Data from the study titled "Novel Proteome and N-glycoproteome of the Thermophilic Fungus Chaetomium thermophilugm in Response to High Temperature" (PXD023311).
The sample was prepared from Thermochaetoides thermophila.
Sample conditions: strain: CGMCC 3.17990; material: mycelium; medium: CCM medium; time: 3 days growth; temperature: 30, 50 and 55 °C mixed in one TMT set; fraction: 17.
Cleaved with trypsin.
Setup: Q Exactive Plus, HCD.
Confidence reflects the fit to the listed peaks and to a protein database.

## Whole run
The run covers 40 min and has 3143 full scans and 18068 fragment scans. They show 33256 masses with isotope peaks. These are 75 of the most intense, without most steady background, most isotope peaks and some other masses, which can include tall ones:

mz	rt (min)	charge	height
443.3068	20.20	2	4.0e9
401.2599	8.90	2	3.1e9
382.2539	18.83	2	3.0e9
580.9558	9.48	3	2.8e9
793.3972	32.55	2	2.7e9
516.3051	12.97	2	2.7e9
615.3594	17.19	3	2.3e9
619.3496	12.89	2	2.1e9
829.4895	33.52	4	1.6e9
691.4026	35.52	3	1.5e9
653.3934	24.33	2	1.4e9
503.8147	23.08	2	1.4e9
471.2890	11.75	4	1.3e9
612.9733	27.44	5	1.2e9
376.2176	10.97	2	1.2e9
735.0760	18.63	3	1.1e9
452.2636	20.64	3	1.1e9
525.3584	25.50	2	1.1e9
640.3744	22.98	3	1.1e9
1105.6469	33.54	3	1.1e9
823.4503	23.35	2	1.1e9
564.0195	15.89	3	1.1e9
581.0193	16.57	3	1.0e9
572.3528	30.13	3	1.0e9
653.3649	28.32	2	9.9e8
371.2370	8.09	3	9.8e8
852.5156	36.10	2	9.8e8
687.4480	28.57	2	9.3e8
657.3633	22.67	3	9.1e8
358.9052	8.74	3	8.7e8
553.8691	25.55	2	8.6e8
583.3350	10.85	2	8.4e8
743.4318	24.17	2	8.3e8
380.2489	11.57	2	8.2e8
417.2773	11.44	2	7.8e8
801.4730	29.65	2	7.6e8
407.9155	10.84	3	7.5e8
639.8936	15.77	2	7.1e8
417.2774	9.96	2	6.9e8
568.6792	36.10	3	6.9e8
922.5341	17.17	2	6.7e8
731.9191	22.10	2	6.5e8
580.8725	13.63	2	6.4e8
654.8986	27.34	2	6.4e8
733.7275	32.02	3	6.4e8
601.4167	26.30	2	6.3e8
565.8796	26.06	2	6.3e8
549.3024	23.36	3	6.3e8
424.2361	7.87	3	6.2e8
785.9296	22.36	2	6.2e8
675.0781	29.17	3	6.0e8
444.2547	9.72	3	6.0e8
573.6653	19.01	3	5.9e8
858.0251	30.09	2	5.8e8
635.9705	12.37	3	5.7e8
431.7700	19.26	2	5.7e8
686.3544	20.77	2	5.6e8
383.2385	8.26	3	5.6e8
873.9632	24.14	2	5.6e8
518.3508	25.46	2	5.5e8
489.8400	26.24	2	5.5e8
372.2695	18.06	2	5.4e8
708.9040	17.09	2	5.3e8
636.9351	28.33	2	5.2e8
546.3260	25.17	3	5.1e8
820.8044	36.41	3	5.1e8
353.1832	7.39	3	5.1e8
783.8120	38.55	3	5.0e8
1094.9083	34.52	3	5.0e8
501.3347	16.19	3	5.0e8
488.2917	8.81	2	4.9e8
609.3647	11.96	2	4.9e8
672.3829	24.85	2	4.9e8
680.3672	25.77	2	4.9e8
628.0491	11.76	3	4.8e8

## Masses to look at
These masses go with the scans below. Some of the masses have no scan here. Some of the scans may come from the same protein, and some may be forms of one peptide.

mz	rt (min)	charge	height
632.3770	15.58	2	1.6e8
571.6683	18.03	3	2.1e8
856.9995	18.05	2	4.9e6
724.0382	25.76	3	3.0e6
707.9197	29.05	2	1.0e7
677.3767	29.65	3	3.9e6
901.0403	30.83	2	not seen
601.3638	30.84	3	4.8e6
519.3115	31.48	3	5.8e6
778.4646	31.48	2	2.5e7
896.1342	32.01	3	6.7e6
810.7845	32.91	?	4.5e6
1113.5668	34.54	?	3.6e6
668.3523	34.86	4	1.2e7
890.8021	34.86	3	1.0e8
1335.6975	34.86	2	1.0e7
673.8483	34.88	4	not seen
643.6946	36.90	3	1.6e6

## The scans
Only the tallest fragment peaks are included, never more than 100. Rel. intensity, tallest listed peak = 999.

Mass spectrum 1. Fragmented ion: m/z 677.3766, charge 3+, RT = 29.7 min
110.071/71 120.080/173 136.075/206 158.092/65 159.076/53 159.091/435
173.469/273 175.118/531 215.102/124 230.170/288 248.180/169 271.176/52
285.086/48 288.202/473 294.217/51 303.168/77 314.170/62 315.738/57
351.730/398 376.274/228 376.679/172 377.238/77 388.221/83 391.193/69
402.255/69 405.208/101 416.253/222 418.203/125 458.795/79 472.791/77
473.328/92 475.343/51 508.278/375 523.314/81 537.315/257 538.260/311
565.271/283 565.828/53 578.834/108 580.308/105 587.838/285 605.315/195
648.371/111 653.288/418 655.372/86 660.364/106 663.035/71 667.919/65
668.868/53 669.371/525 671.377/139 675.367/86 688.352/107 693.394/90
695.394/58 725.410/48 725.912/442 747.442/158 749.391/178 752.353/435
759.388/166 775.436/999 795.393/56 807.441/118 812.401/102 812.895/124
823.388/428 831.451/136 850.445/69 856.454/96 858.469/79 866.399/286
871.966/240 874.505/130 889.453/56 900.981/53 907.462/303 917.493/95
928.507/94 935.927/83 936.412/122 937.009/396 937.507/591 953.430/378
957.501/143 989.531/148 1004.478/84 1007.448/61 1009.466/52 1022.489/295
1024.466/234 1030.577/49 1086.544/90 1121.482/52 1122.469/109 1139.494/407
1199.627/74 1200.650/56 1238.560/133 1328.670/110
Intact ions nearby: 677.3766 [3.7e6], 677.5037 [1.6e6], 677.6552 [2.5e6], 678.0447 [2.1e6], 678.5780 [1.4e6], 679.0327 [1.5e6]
Matched peaks: 175.118 -> y1 | 669.371 -> b7++ | 288.202 -> y2 | 725.912 -> b8++ | 351.730 -> b2++ | 230.170 -> whole tag | 587.838 -> b6++ | 537.315 -> b5++ | 871.966 -> b10++ | 416.253 -> b3++ | 136.075 -> Imm-Y | 957.501 -> y7 | 671.377 -> parent-H2O+++ | 807.441 -> b9++ | 1328.670 -> y10 | 578.834 -> b6-H2O++ | 660.364 -> b7-H2O++ | 580.308 -> y4 | 856.454 -> y6 | 928.507 -> b11++ | 693.394 -> y5 | 1086.544 -> y8 | 472.791 -> b4++ | 1199.627 -> y9 | 158.092 -> y1-NH3 | 271.176 -> y2-NH3 | 294.217 -> b1++
Ranked matches:
- [+229.1629]-K[+229.1629]N[+0.9840]ELETYIYELR (prob. 0.99)

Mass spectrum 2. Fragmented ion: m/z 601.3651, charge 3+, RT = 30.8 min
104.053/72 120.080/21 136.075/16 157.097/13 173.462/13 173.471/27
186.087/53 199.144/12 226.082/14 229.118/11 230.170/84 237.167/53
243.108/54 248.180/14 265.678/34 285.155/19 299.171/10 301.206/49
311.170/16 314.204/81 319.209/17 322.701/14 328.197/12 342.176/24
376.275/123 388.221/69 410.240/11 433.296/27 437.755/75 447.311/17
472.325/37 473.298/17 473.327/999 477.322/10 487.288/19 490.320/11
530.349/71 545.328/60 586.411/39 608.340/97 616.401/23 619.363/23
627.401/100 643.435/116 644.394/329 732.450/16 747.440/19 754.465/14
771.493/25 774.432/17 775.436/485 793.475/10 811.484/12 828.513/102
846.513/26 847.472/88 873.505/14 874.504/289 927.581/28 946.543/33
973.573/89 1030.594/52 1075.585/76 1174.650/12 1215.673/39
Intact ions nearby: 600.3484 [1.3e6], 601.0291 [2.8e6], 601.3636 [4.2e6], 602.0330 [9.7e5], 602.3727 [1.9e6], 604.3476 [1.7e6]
Matched peaks: 473.327 -> y2 | 775.436 -> b5 | 644.394 -> b4 | 874.504 -> b6 | 376.275 -> y1 | 643.435 -> y4 | 828.513 -> y6 | 973.573 -> b7 | 230.170 -> whole tag | 104.053 -> Imm-M | 545.328 -> b3 | 243.108 -> internal GQG | 237.167 -> y2++ | 186.087 -> internal GQ | 1030.594 -> b8 | 301.206 -> b1 | 586.411 -> y3 | 1215.673 -> b10 | 927.581 -> y7 | 846.513 -> a6 | 771.493 -> y5 | 342.176 -> internal VGQG | 616.401 -> a4 | 120.080 -> Imm-F | 747.440 -> a5 | 285.155 -> internal VGQ | 754.465 -> y5-NH3 | 157.097 -> internal VG | 811.484 -> y6-NH3 | 199.144 -> internal VV | 299.171 -> internal QGI
Ranked matches:
- [+229.1629]-APFVMVVGQGIPK[+229.1629] isolated at M+1 (prob. 0.99)

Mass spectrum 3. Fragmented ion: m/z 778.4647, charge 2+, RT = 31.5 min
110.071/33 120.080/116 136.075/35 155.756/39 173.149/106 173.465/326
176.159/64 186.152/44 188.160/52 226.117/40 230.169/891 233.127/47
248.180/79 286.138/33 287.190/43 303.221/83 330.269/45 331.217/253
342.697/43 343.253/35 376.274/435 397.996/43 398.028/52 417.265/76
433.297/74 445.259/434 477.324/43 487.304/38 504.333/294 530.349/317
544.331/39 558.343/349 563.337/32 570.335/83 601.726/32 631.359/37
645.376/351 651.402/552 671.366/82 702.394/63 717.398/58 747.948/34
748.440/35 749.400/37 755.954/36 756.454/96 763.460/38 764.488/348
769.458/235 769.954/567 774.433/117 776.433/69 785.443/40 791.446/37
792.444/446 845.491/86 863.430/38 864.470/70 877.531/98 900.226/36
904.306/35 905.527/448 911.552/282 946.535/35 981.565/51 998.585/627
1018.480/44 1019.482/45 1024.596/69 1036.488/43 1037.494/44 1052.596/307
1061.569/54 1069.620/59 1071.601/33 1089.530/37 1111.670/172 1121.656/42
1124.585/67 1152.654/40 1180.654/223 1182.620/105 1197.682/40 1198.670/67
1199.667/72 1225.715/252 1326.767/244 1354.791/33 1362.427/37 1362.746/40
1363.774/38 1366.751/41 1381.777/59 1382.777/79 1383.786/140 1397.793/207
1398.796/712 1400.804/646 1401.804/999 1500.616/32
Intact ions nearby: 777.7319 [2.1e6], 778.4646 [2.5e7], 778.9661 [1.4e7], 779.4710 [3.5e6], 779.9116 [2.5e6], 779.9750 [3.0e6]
Matched peaks: 230.169 -> whole tag | 998.585 -> y6 | 769.954 -> parent-NH3++ | 651.402 -> y3 | 905.527 -> b6 | 792.444 -> b5 | 376.274 -> y1 | 445.259 -> b2 | 645.376 -> b4 | 558.343 -> b3 | 764.488 -> y4 | 530.349 -> a3 | 1052.596 -> b7 | 504.333 -> y2 | 911.552 -> y5 | 331.217 -> b1 | 1225.715 -> y8 | 769.458 -> parent-H2O++ | 1180.654 -> b8 | 1111.670 -> y7 | 774.433 -> b5-H2O | 120.080 -> Imm-F | 877.531 -> a6 | 303.221 -> a1 | 417.265 -> a2 | 1024.596 -> a7 | 981.565 -> y6-NH3 | 1152.654 -> a8 | 487.304 -> y2-NH3
Ranked matches:
- [+229.1629]-TNISFLFQK[+229.1629] (prob. 0.99)
Further peaks fit a co-eluting peptide: [+229.1629]-TNVSAC[+57.0215]SSIGPYFFPQIGR/3 at m/z 777.40, with 544.331 -> b3 | 570.335 -> y5 | 631.359 -> b4 | 702.394 -> b5 | 717.398 -> y6 | 864.470 -> y7 | 1036.488 -> b8 | 1124.585 -> y9

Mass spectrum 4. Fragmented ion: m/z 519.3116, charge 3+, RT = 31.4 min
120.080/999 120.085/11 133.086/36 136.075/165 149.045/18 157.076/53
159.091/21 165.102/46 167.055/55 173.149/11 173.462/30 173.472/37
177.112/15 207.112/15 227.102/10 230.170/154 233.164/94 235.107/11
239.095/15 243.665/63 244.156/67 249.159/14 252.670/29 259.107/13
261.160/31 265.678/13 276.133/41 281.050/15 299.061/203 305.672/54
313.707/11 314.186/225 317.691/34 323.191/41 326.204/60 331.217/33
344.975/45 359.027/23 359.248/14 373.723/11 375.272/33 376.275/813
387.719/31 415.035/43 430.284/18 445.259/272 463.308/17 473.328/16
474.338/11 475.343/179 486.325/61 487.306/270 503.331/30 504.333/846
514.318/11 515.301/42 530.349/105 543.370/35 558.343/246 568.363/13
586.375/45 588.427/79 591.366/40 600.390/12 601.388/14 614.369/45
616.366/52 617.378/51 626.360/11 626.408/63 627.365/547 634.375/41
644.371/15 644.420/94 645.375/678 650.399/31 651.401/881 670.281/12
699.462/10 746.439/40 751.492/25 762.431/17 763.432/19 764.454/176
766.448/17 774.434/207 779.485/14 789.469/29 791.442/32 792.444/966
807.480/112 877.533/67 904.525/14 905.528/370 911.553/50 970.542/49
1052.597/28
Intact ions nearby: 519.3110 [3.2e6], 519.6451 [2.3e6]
The same neutral mass as scan 3, at another charge and at about the same time. Recurring here: scan 3's b4, b5, b6, b7, y1, y2, y3 and y5.
Matched peaks: 120.080 -> Imm-F | 792.444 -> b5 | 651.401 -> y3 | 504.333 -> y2 | 376.275 -> y1 | 645.375 -> b4 | 627.365 -> b4-H2O | 905.528 -> b6 | 445.259 -> b2 | 487.306 -> y2-NH3 | 558.343 -> b3 | 774.434 -> b5-H2O | 764.454 -> a5 | 230.170 -> whole tag | 530.349 -> a3 | 233.164 -> internal FL-CO | 244.156 -> y2-NH3++ | 877.533 -> a6 | 486.325 -> y2-H2O | 326.204 -> y3++ | 617.378 -> a4 | 911.553 -> y5 | 276.133 -> internal FQ | 634.375 -> y3-NH3 | 317.691 -> y3-NH3++ | 331.217 -> b1 | 261.160 -> internal FL | 252.670 -> y2++ | 1052.597 -> b7 | 207.112 -> internal SF-CO | 359.248 -> y1-NH3 | 235.107 -> internal SF
Ranked matches:
- [+229.1629]-TNISFLFQK[+229.1629] (prob. 0.99)

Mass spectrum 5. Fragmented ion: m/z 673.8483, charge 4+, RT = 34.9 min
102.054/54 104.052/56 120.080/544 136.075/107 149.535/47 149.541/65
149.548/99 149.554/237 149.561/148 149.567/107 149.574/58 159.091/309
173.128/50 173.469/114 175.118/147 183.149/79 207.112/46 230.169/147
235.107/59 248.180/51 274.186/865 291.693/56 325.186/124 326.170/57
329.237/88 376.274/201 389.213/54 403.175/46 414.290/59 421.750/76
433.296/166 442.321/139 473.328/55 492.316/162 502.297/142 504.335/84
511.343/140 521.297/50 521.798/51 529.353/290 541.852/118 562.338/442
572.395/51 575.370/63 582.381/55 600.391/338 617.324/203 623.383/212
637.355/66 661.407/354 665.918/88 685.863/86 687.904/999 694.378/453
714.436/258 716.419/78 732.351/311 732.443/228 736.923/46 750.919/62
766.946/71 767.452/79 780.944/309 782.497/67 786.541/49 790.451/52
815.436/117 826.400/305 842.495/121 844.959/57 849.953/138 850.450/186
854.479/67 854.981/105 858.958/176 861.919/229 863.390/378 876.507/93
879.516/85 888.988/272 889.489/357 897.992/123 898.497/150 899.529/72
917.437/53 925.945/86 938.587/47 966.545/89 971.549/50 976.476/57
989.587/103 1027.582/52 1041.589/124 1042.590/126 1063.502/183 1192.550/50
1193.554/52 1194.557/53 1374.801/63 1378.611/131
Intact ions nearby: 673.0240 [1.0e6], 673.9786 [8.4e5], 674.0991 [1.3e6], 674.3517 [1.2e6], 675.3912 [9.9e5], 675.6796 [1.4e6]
Matched peaks: 274.186 -> y2 | 863.390 -> y7 | 600.391 -> b4 | 732.351 -> y6 | 826.400 -> y14++ | 529.353 -> b3 | 714.436 -> b5 | 861.919 -> y15++ | 617.324 -> y5 | 1063.502 -> y9 | 175.118 -> y1 | 230.169 -> whole tag | 502.297 -> y4 | 511.343 -> b3-H2O | 442.321 -> b2 | 1042.590 -> b8 M+1 | 1041.589 -> b8 | 325.186 -> internal PLN | 842.495 -> b6 | 329.237 -> b1 | 925.945 -> y16++ | 976.476 -> y8 | 104.052 -> Imm-M | 582.381 -> b4-H2O | 389.213 -> y3 | 917.437 -> y16-NH3++ | 572.395 -> a4
Ranked matches:
- [+229.1629]-VLSANQQAPLNIESLMDDIDVR + a sodium ion in place of a proton (+21.982 Da) (site open) (prob. 0.90)

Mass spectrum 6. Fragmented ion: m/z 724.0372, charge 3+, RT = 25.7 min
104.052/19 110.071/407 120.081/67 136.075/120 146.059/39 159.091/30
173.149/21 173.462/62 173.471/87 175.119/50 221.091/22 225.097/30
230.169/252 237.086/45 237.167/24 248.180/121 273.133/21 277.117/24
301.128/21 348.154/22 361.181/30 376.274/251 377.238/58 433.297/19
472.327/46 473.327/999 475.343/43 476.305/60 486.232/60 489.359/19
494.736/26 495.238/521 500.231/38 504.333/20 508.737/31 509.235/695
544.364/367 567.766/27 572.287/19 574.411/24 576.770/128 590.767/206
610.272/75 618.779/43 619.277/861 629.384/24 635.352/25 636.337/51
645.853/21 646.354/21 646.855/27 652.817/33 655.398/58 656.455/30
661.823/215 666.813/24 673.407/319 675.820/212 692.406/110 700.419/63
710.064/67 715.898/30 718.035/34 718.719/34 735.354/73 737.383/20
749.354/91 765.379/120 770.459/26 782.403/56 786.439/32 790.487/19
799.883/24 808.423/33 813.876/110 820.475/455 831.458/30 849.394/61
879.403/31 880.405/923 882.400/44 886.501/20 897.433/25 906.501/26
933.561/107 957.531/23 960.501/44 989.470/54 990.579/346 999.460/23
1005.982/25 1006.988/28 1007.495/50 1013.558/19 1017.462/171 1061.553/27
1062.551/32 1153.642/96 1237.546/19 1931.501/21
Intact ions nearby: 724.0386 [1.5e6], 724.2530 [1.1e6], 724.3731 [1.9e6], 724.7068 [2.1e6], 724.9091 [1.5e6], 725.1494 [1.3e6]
Matched peaks: 473.327 -> y2 | 880.405 -> b5 | 619.277 -> b8++ | 509.235 -> b6++ | 820.475 -> y5 | 110.071 -> Imm-H | 544.364 -> y3 | 990.579 -> y7 | 673.407 -> y4 | 230.169 -> whole tag | 376.274 -> y1 | 675.820 -> b9++ | 590.767 -> b7++ | 1017.462 -> b6 | 136.075 -> Imm-Y | 765.379 -> b4 | 813.876 -> b11++ | 933.561 -> y6 | 1153.642 -> y8 | 749.354 -> b10++ | 610.272 -> b8-H2O++ | 120.081 -> Imm-F | 849.394 -> b12++ | 476.305 -> b2 | 377.238 -> b1 | 655.398 -> y4-H2O | 989.470 -> a6 | 636.337 -> b3 | 500.231 -> b6-H2O++ | 718.035 -> parent-H2O+++ | 646.855 -> y9++ M+2 | 897.433 -> y13++ | 237.167 -> y2++ | 666.813 -> b9-H2O++ | 277.117 -> internal FE | 999.460 -> b6-H2O | 221.091 -> internal YG | 348.154 -> internal FEA | 301.128 -> internal HY | 273.133 -> internal HY-CO | 646.354 -> y9++ M+1 | 645.853 -> y9++ | 737.383 -> a4 | 1237.546 -> b8
Ranked matches:
- [+229.1629]-FVC[+57.0215]EDHYGLFEAPK[+229.1629] (prob. 0.99)

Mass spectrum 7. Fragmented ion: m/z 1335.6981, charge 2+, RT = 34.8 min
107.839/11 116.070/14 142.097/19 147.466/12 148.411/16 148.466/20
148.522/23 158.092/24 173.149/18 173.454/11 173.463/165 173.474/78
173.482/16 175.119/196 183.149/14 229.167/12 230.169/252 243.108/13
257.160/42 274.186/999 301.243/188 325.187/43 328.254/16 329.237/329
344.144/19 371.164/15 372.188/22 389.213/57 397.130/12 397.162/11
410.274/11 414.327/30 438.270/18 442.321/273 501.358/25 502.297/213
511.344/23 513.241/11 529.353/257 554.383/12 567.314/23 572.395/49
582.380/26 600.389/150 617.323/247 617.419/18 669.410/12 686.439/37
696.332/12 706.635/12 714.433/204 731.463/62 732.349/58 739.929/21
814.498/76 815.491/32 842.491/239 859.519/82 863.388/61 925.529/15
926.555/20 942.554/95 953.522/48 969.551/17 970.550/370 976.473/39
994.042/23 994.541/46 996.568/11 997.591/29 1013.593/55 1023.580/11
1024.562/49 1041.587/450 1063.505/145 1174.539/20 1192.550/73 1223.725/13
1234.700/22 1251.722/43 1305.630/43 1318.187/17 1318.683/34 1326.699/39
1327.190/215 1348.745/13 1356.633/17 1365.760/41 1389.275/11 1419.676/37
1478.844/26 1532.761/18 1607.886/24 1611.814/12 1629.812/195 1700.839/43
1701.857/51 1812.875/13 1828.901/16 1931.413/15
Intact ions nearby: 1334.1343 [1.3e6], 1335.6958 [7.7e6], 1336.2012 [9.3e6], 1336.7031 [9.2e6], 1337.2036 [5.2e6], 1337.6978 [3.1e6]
Against scan 5, the neutral mass is about 21.98 Da lighter. The peaks in common include scan 5's y2, y3, y4, y5, y6, y7, y8 and y9.
Matched peaks: 274.186 -> y2 | 1041.587 -> b8 | 970.550 -> b7 | 329.237 -> b1 | 442.321 -> b2 | 529.353 -> b3 | 230.169 -> whole tag | 617.323 -> y5 | 842.491 -> b6 | 1327.190 -> parent-NH3++ | 502.297 -> y4 | 714.433 -> b5 | 175.119 -> y1 | 1629.812 -> y14 | 301.243 -> a1 | 600.389 -> b4 | 1063.505 -> y9 | 942.554 -> a7 | 814.498 -> a6 | 1192.550 -> y10 | 863.388 -> y7 | 732.349 -> y6 | 389.213 -> y3 | 1013.593 -> a8 | 1701.857 -> y15 M+1 | 572.395 -> a4 | 1024.562 -> b8-NH3 | 953.522 -> b7-NH3 | 1305.630 -> y11 | 1251.722 -> b10 | 325.187 -> internal PLN | 1700.839 -> y15 | 257.160 -> y2-NH3 | 1365.760 -> b11 | 976.473 -> y8 | 1326.699 -> parent-H2O++ | 686.439 -> a5 | 1419.676 -> y12 | 414.327 -> a2 | 582.380 -> b4-H2O | 1478.844 -> b12 | 501.358 -> a3 | 1607.886 -> b13 | 158.092 -> y1-NH3 | 567.314 -> internal PLNIE | 511.344 -> b3-H2O | 1234.700 -> b10-NH3 | 372.188 -> y3-NH3 | 1174.539 -> y10-H2O | 344.144 -> internal DDI | 438.270 -> internal PLNI | 1532.761 -> y13 | 1828.901 -> y16 | 371.164 -> internal NQQ | 1348.745 -> b11-NH3 | 243.108 -> internal NQ | 1223.725 -> a10 | 1023.580 -> b8-H2O
Ranked matches:
- [+229.1629]-VLSANQQAPLNIESLMDDIDVR (prob. 0.99)

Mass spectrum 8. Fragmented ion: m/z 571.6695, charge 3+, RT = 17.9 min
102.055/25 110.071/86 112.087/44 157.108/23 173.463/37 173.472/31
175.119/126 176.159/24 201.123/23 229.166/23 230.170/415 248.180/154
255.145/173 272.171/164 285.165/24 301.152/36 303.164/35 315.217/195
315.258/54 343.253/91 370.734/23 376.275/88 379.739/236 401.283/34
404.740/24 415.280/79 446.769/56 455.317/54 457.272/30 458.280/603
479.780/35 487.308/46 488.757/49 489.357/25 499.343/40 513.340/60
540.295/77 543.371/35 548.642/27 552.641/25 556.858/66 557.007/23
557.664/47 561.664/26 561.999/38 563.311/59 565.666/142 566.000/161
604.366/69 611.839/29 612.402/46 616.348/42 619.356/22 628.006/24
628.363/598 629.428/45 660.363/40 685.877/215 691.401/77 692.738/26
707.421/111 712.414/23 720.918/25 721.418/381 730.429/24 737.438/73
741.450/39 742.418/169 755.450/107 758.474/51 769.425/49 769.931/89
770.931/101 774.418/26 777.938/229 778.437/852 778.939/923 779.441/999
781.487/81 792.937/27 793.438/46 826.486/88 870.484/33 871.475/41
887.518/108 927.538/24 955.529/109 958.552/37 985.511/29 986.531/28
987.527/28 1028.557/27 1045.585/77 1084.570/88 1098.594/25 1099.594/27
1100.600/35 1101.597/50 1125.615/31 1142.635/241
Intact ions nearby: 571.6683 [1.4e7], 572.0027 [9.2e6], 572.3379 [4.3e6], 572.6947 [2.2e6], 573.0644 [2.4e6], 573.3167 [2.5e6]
Matched peaks: 458.280 -> b2 | 628.363 -> y9++ | 230.170 -> whole tag | 721.418 -> b9++ | 1142.635 -> y8 | 379.739 -> y4++ | 685.877 -> y10++ | 315.217 -> y3++ | 255.145 -> y2-NH3 | 272.171 -> y2 | 566.000 -> parent-H2O+++ M+1 | 565.666 -> parent-H2O+++ | 175.119 -> y1 | 955.529 -> b7 | 887.518 -> y5 | 755.450 -> b5 | 343.253 -> b1 | 1084.570 -> b8 | 826.486 -> b6 | 1045.585 -> y7 | 737.438 -> b5-H2O | 563.311 -> y8-NH3++ | 315.258 -> a1 | 455.317 -> internal K[+229.1629]P | 758.474 -> y4 | 487.308 -> internal EK[+229.1629] | 612.402 -> y3-NH3 | 629.428 -> y3 | 112.087 -> Imm-R-NH3 | 616.348 -> internal EEK[+229.1629] | 871.475 -> internal PSAEEK[+229.1629] | 741.450 -> y4-NH3 | 958.552 -> y6 | 543.371 -> a3 | 479.780 -> y6++ | 870.484 -> y5-NH3 | 1125.615 -> y8-NH3 | 1028.557 -> y7-NH3 | 102.055 -> Imm-E | 927.538 -> a7 | 712.414 -> b9-H2O++ | 157.108 -> y1-H2O | 370.734 -> y4-H2O++ | 619.356 -> y9-H2O++
Ranked matches:
- [+229.1629]-LDLPSAEEK[+229.1629]PR (prob. 0.99)

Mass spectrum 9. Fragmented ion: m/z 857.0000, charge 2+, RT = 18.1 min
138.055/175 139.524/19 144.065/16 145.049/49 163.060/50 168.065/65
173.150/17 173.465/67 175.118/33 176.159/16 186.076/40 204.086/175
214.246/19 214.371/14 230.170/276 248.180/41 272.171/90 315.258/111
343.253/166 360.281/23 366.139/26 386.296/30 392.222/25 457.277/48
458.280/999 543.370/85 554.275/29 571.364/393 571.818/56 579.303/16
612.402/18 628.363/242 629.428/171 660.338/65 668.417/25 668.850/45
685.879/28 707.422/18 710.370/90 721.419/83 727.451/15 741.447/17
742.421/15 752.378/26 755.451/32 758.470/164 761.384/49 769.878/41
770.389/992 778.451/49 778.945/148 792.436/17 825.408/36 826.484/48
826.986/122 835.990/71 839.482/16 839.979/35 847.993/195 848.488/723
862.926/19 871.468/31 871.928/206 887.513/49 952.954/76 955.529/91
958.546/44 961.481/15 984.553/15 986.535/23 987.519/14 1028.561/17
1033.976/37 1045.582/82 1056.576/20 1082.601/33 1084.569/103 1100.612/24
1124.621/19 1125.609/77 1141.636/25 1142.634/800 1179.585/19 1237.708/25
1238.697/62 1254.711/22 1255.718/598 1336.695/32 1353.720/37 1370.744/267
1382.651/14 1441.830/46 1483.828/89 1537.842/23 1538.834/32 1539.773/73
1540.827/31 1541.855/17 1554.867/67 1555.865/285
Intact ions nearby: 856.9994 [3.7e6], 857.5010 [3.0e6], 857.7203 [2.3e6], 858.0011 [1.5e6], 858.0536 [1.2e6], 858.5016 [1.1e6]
Same neutral mass as scan 8, at another charge and at about the same time. The peaks in common include scan 8's y3, y4, y5, y6, y7, y8, y9++ and y10++.
Matched peaks: 458.280 -> b2 | 1142.634 -> y8 | 848.488 -> parent-NH3++ | 1255.718 -> y9 | 571.364 -> b3 | 230.170 -> whole tag | 1370.744 -> y10 | 628.363 -> y9++ | 847.993 -> parent-H2O++ | 629.428 -> y3 | 343.253 -> b1 | 758.470 -> y4 | 315.258 -> a1 | 1084.569 -> b8 | 955.529 -> b7 | 272.171 -> y2 | 543.370 -> a3 | 721.419 -> b9++ | 1045.582 -> y7 | 1125.609 -> y8-NH3 | 1238.697 -> y9-NH3 | 571.818 -> y8++ | 887.513 -> y5 | 826.484 -> b6 | 1441.830 -> b9 | 958.546 -> y6 | 1353.720 -> y10-NH3 | 175.118 -> y1 | 755.451 -> b5 | 871.468 -> internal PSAEEK[+229.1629] | 685.879 -> y10++ | 1237.708 -> y9-H2O | 668.417 -> b4 | 1056.576 -> a8 | 1124.621 -> y8-H2O | 612.402 -> y3-NH3 | 1028.561 -> y7-NH3 | 741.447 -> y4-NH3 | 727.451 -> a5
Ranked matches:
- [+229.1629]-LDLPSAEEK[+229.1629]PR (prob. 0.99)

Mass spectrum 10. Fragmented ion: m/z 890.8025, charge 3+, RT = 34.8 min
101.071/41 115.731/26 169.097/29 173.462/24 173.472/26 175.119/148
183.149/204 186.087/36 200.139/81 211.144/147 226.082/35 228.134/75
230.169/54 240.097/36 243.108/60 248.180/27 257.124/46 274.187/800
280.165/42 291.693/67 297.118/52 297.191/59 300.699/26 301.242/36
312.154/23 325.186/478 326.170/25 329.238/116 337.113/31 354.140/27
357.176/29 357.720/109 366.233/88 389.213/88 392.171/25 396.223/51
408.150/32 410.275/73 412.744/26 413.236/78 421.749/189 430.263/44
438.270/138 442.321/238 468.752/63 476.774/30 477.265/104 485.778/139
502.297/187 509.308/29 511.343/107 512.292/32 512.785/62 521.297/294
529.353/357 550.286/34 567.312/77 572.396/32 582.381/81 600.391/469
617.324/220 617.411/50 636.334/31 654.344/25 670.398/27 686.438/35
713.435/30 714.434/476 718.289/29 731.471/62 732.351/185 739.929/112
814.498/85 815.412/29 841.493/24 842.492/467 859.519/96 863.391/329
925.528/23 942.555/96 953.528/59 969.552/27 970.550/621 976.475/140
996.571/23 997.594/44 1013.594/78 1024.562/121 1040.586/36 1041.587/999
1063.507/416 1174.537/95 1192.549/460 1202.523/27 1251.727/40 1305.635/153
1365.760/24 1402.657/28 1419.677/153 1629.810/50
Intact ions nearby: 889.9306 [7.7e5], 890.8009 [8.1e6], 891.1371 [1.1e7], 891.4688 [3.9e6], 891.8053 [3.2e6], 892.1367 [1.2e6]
The same neutral mass as scan 7, at another charge and at about the same time. The peaks in common include scan 7's y6, y7, y8, y9, y10, y11, y12 and y14.
Matched peaks: 1041.587 -> b8 | 274.187 -> y2 | 970.550 -> b7 | 325.186 -> internal PLN | 714.434 -> b5 | 600.391 -> b4 | 842.492 -> b6 | 1192.549 -> y10 | 1063.507 -> y9 | 529.353 -> b3 | 863.391 -> y7 | 442.321 -> b2 | 617.324 -> y5 | 183.149 -> internal PL-CO | 502.297 -> y4 | 732.351 -> y6 | 1419.677 -> y12 | 1305.635 -> y11 | 175.119 -> y1 | 211.144 -> internal PL | 976.475 -> y8 | 438.270 -> internal PLNI | 1024.562 -> b8-NH3 | 329.238 -> b1 | 511.343 -> b3-H2O | 942.555 -> a7 | 1174.537 -> y10-H2O | 389.213 -> y3 | 814.498 -> a6 | 200.139 -> internal LN-CO | 582.381 -> b4-H2O | 1013.594 -> a8 | 567.312 -> internal PLNIE | 228.134 -> internal LN | 243.108 -> internal NQ | 953.528 -> b7-NH3 | 230.169 -> whole tag | 396.223 -> internal APLN | 1629.810 -> y14 | 257.124 -> internal QQ | 101.071 -> Imm-Q | 1251.727 -> b10 | 186.087 -> internal AN | 301.242 -> a1 | 686.438 -> a5 | 572.396 -> a4 | 815.412 -> y14++ | 357.176 -> internal NIE | 169.097 -> internal AP | 1402.657 -> y12-NH3 | 654.344 -> internal PLNIES | 1365.760 -> b11
Ranked matches:
- [+229.1629]-VLSANQQAPLNIESLMDDIDVR (prob. 0.99)

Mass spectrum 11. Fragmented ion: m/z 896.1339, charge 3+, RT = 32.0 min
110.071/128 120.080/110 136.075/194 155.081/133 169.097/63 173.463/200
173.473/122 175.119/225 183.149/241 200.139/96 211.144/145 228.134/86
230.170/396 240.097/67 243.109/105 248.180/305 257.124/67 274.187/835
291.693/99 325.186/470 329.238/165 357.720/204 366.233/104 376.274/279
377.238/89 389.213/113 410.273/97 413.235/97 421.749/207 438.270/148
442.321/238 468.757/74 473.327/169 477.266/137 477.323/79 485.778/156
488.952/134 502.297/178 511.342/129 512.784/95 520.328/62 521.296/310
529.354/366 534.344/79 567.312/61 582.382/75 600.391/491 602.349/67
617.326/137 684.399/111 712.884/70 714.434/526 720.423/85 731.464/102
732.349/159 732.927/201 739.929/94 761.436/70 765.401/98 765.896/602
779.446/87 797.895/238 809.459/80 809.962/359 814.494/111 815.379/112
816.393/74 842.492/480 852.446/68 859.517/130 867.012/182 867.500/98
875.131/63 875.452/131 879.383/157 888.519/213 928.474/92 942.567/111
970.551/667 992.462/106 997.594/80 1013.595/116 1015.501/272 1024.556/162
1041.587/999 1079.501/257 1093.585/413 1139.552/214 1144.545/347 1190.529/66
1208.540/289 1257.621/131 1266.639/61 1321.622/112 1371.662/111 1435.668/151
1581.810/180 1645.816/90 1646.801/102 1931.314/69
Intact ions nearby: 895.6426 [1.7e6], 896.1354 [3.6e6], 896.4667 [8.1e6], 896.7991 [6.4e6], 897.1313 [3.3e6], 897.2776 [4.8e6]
Against scan 10, this peptide measures about 15.99 Da heavier. Shared peaks include that scan's b7, b8, y1, y2, y3, y4, y5 and y6. Shifted by that mass: that scan's y7 to 879.383, y8 to 992.462, y9 to 1079.501, y10 to 1208.540, y11 to 1321.622.
Matched peaks: 1041.587 -> b8 | 274.187 -> y2 | 970.551 -> b7 | 714.434 -> b5 | 600.391 -> b4 | 842.492 -> b6 | 325.186 -> internal PLN | 230.170 -> whole tag | 529.354 -> b3 | 1144.545 -> y10-CH4SO | 1208.540 -> y10 | 1015.501 -> y9-CH4SO | 1079.501 -> y9 | 442.321 -> b2 | 175.119 -> y1 | 1581.810 -> y14-CH4SO | 502.297 -> y4 | 329.238 -> b1 | 1024.556 -> b8-NH3 | 732.349 -> y6 | 879.383 -> y7 | 1435.668 -> y12 | 438.270 -> internal PLNI | 617.326 -> y5 | 1257.621 -> y11-CH4SO | 511.342 -> b3-H2O | 1013.595 -> a8 | 389.213 -> y3 | 1321.622 -> y11 | 1371.662 -> y12-CH4SO | 814.494 -> a6 | 992.462 -> y8 | 928.474 -> y8-CH4SO | 1645.816 -> y14 | 582.382 -> b4-H2O | 1190.529 -> y10-H2O | 567.312 -> internal PLNIE
Ranked matches:
- [+229.1629]-VLSANQQAPLNIESLM[+15.9949]DDIDVR (prob. 0.99)

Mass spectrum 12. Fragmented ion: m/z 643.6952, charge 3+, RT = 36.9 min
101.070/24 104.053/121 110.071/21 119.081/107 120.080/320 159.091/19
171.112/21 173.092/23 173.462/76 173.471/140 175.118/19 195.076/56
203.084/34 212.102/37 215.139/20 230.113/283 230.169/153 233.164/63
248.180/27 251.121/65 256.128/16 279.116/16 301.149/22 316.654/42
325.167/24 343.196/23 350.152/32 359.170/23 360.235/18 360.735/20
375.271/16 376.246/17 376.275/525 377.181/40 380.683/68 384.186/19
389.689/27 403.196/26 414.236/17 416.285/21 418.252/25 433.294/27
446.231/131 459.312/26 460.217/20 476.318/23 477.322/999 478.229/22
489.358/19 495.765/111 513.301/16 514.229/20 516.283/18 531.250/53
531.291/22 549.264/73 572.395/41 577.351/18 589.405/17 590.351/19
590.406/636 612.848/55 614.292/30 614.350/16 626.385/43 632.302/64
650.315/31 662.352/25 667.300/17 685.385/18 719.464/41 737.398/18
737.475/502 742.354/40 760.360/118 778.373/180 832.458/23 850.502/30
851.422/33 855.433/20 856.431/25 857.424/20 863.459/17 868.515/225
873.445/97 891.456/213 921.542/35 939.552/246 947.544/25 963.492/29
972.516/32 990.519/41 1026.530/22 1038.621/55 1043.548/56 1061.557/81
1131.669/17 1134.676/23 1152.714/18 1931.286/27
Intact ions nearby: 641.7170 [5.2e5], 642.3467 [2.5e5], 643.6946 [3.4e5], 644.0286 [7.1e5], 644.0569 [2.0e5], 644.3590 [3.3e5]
Matched peaks: 477.322 -> y2 | 590.406 -> y3 | 376.275 -> y1 | 737.475 -> y4 | 120.080 -> Imm-F | 230.113 -> b2 | 939.552 -> y6 | 868.515 -> y5 | 891.456 -> b8 | 778.373 -> b7 | 230.169 -> whole tag | 104.053 -> Imm-M | 760.360 -> b7-H2O | 873.445 -> b8-H2O | 1061.557 -> b10 | 549.264 -> b5 | 251.121 -> internal MF-CO | 632.302 -> b6-H2O | 1043.548 -> b10-H2O | 1038.621 -> y7 | 531.250 -> b5-H2O | 572.395 -> y3-H2O | 719.464 -> y4-H2O | 990.519 -> b9 | 377.181 -> b3 | 212.102 -> b2-H2O | 921.542 -> y6-H2O | 203.084 -> internal AM | 972.516 -> b9-H2O | 350.152 -> internal AMF | 650.315 -> b6 | 459.312 -> y2-H2O | 101.070 -> Imm-Q | 173.092 -> internal TA | 359.170 -> b3-H2O | 1134.676 -> y8-NH3 | 343.196 -> internal TQL | 478.229 -> b4 | 301.149 -> internal ATQ | 171.112 -> internal VA | 215.139 -> internal LT | 460.217 -> b4-H2O | 360.235 -> y4-H2O++ | 863.459 -> a8 | 414.236 -> internal ATQL | 279.116 -> internal MF
Ranked matches:
- TQFTATQLVAMFLTK[+229.1629] (prob. 0.99)

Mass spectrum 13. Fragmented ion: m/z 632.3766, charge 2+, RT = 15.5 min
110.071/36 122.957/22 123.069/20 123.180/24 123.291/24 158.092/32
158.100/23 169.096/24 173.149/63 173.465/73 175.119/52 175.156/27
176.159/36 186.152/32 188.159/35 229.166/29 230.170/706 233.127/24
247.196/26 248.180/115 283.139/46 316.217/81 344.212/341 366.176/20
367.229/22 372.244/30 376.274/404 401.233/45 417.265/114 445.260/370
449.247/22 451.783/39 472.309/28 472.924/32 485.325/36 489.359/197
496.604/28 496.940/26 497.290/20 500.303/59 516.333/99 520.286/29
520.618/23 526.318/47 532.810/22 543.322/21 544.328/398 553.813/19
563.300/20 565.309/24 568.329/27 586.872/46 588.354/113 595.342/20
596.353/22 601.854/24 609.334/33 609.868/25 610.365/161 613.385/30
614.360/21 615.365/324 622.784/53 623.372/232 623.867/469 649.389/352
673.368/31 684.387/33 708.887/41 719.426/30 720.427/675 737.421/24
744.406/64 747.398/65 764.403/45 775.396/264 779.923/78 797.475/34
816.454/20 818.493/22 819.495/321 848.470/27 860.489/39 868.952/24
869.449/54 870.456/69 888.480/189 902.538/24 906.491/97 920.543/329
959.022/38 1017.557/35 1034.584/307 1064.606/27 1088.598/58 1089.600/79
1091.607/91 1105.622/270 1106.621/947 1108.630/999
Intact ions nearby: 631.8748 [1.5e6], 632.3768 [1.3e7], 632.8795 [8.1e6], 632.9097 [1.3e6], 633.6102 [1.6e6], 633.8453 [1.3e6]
Matched peaks: 230.170 -> whole tag | 720.427 -> y4 | 623.867 -> parent-NH3++ | 376.274 -> y1 | 544.328 -> b3 | 445.260 -> b2 | 649.389 -> y3 | 344.212 -> b1 | 920.543 -> y6 | 615.365 -> b4 | 819.495 -> y5 | 775.396 -> b5 | 623.372 -> parent-H2O++ | 489.359 -> y2 | 888.480 -> b6 | 417.265 -> a2 | 516.333 -> a3 | 316.217 -> a1 | 747.398 -> a5 | 526.318 -> b3-H2O | 860.489 -> a6 | 902.538 -> y6-H2O
Ranked matches:
- [+229.1629]-NTVAC[+57.0215]LK[+229.1629] (prob. 0.99)

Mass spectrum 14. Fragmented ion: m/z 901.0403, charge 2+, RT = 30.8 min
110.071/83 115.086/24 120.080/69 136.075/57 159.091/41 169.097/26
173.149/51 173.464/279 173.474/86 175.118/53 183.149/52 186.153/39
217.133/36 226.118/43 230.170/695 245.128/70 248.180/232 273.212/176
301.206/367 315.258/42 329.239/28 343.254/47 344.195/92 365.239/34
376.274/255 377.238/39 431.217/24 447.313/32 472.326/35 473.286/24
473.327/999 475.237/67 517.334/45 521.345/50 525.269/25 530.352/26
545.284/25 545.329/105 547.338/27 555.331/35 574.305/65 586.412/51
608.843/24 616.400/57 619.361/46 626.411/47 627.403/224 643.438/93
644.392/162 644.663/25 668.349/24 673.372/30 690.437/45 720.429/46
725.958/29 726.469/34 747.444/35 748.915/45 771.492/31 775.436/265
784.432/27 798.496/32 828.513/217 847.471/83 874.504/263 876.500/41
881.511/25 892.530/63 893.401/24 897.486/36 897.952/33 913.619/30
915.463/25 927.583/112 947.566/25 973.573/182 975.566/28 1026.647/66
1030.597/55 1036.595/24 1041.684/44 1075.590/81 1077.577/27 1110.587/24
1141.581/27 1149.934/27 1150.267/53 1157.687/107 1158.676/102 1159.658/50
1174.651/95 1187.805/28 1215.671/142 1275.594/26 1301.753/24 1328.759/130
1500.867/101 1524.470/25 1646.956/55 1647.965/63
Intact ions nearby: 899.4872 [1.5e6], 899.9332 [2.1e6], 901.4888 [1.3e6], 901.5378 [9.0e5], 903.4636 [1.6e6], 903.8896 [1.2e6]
Matched peaks: 473.327 -> y2 | 230.170 -> whole tag | 301.206 -> b1 | 775.436 -> b5 | 874.504 -> b6 | 376.274 -> y1 | 828.513 -> y6 | 973.573 -> b7 | 273.212 -> a1 | 644.392 -> b4 | 1215.671 -> b10 | 1328.759 -> b11 | 927.583 -> y7 | 1157.687 -> y9 | 545.329 -> b3 | 1500.867 -> y12 | 643.438 -> y4 | 344.195 -> internal PFV | 245.128 -> internal PF | 120.080 -> Imm-F | 475.237 -> internal PFVM | 1026.647 -> y8 | 574.305 -> internal PFVMV | 892.530 -> parent-NH3++ | 616.400 -> a4 | 1030.597 -> b8 | 586.412 -> y3 | 626.411 -> y4-NH3 | 517.334 -> a3 | 217.133 -> internal PF-CO | 747.444 -> a5 | 771.492 -> y5 | 673.372 -> internal PFVMVV
Ranked matches:
- [+229.1629]-APFVMVVGQGIPK[+229.1629] (prob. 0.99)

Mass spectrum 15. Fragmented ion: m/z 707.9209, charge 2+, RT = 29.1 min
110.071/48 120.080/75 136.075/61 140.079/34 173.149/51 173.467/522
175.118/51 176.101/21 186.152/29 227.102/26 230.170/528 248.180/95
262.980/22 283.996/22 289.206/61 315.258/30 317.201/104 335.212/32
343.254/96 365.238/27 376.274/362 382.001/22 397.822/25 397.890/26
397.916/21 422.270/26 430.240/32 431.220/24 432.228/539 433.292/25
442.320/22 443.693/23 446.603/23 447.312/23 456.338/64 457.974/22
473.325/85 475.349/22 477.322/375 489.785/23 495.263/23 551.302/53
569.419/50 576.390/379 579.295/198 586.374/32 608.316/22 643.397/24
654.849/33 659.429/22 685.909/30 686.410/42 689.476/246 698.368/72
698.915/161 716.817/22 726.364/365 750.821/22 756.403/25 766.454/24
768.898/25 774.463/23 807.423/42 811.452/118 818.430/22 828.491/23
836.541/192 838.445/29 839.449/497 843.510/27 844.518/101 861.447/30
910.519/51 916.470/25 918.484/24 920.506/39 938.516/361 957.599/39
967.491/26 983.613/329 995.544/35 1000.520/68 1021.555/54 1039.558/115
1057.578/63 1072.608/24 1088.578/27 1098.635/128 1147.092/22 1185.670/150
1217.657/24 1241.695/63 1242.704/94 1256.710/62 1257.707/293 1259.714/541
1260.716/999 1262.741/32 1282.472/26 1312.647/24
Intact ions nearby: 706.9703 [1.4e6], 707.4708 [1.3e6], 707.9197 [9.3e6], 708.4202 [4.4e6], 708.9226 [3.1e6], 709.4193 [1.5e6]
Matched peaks: 432.228 -> b2 | 230.170 -> whole tag | 839.449 -> b5 | 576.390 -> y3 | 477.322 -> y2 | 726.364 -> b4 | 376.274 -> y1 | 938.516 -> b6 | 983.613 -> y6 | 689.476 -> y4 | 579.295 -> b3 | 836.541 -> y5 | 698.915 -> parent-H2O++ | 1098.635 -> y7 | 811.452 -> a5 | 1039.558 -> b7 | 317.201 -> b1 | 120.080 -> Imm-F | 698.368 -> a4 | 289.206 -> a1 | 1021.555 -> b7-H2O | 551.302 -> a3 | 910.519 -> a6 | 920.506 -> b6-H2O
Ranked matches:
- [+229.1629]-SDFFLVTK[+229.1629] (prob. 0.99)

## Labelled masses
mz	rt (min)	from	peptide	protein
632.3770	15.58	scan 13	[+229.1629]-NTVAC[+57.0215]LK[+229.1629]	Uncharacterized protein (G0S8H3)
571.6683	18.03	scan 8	[+229.1629]-LDLPSAEEK[+229.1629]PR	Uncharacterized protein (G0S8H3)
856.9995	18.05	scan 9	[+229.1629]-LDLPSAEEK[+229.1629]PR	Uncharacterized protein (G0S8H3)
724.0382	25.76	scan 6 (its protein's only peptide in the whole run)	[+229.1629]-FVC[+57.0215]EDHYGLFEAPK[+229.1629]	Protein-serine/threonine kinase (G0S1J5) (rests on one peptide)
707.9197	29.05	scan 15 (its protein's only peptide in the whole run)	[+229.1629]-SDFFLVTK[+229.1629]	D-arabinose 1-dehydrogenase [NAD(P)+]-like protein (G0S9N3) (rests on one peptide)
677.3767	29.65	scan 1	[+229.1629]-K[+229.1629]N[+0.9840]ELETYIYELR	Uncharacterized protein (G0S8H3)
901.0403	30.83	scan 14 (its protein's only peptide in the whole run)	[+229.1629]-APFVMVVGQGIPK[+229.1629]	FAD-binding PCMH-type domain-containing protein (G0SH80) (rests on one peptide)
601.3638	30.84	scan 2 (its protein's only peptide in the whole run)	[+229.1629]-APFVMVVGQGIPK[+229.1629] isolated at M+1	FAD-binding PCMH-type domain-containing protein (G0SH80) (rests on one peptide)
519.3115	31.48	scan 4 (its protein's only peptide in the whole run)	[+229.1629]-TNISFLFQK[+229.1629]	Cation-transporting ATPase-like protein (G0S4Z4) (rests on one peptide)
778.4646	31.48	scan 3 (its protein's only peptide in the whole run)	[+229.1629]-TNISFLFQK[+229.1629]	Cation-transporting ATPase-like protein (G0S4Z4) (rests on one peptide)
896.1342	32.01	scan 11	[+229.1629]-VLSANQQAPLNIESLM[+15.9949]DDIDVR	Uncharacterized protein (G0S8H3)
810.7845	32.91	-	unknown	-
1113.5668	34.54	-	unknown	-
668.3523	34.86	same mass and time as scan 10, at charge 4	[+229.1629]-VLSANQQAPLNIESLMDDIDVR	Uncharacterized protein (G0S8H3)
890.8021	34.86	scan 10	[+229.1629]-VLSANQQAPLNIESLMDDIDVR	Uncharacterized protein (G0S8H3)
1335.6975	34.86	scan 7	[+229.1629]-VLSANQQAPLNIESLMDDIDVR	Uncharacterized protein (G0S8H3)
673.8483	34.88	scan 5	[+229.1629]-VLSANQQAPLNIESLMDDIDVR plus a sodium ion in place of a proton (+21.982 Da), site not determined	Uncharacterized protein (G0S8H3)
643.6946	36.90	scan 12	TQFTATQLVAMFLTK[+229.1629]	Uncharacterized protein (G0S8H3)

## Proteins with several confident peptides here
- Scans 1, 5, 7, 8, 9, 10, 11, 12 and 13: 5 peptides of Uncharacterized protein (CTHT_0029880, G0S8H3, Chaetomium thermophilum). These scans cover residues 62-68, 109-123, 185-195, 275-296 and 598-609 of its 757 residues.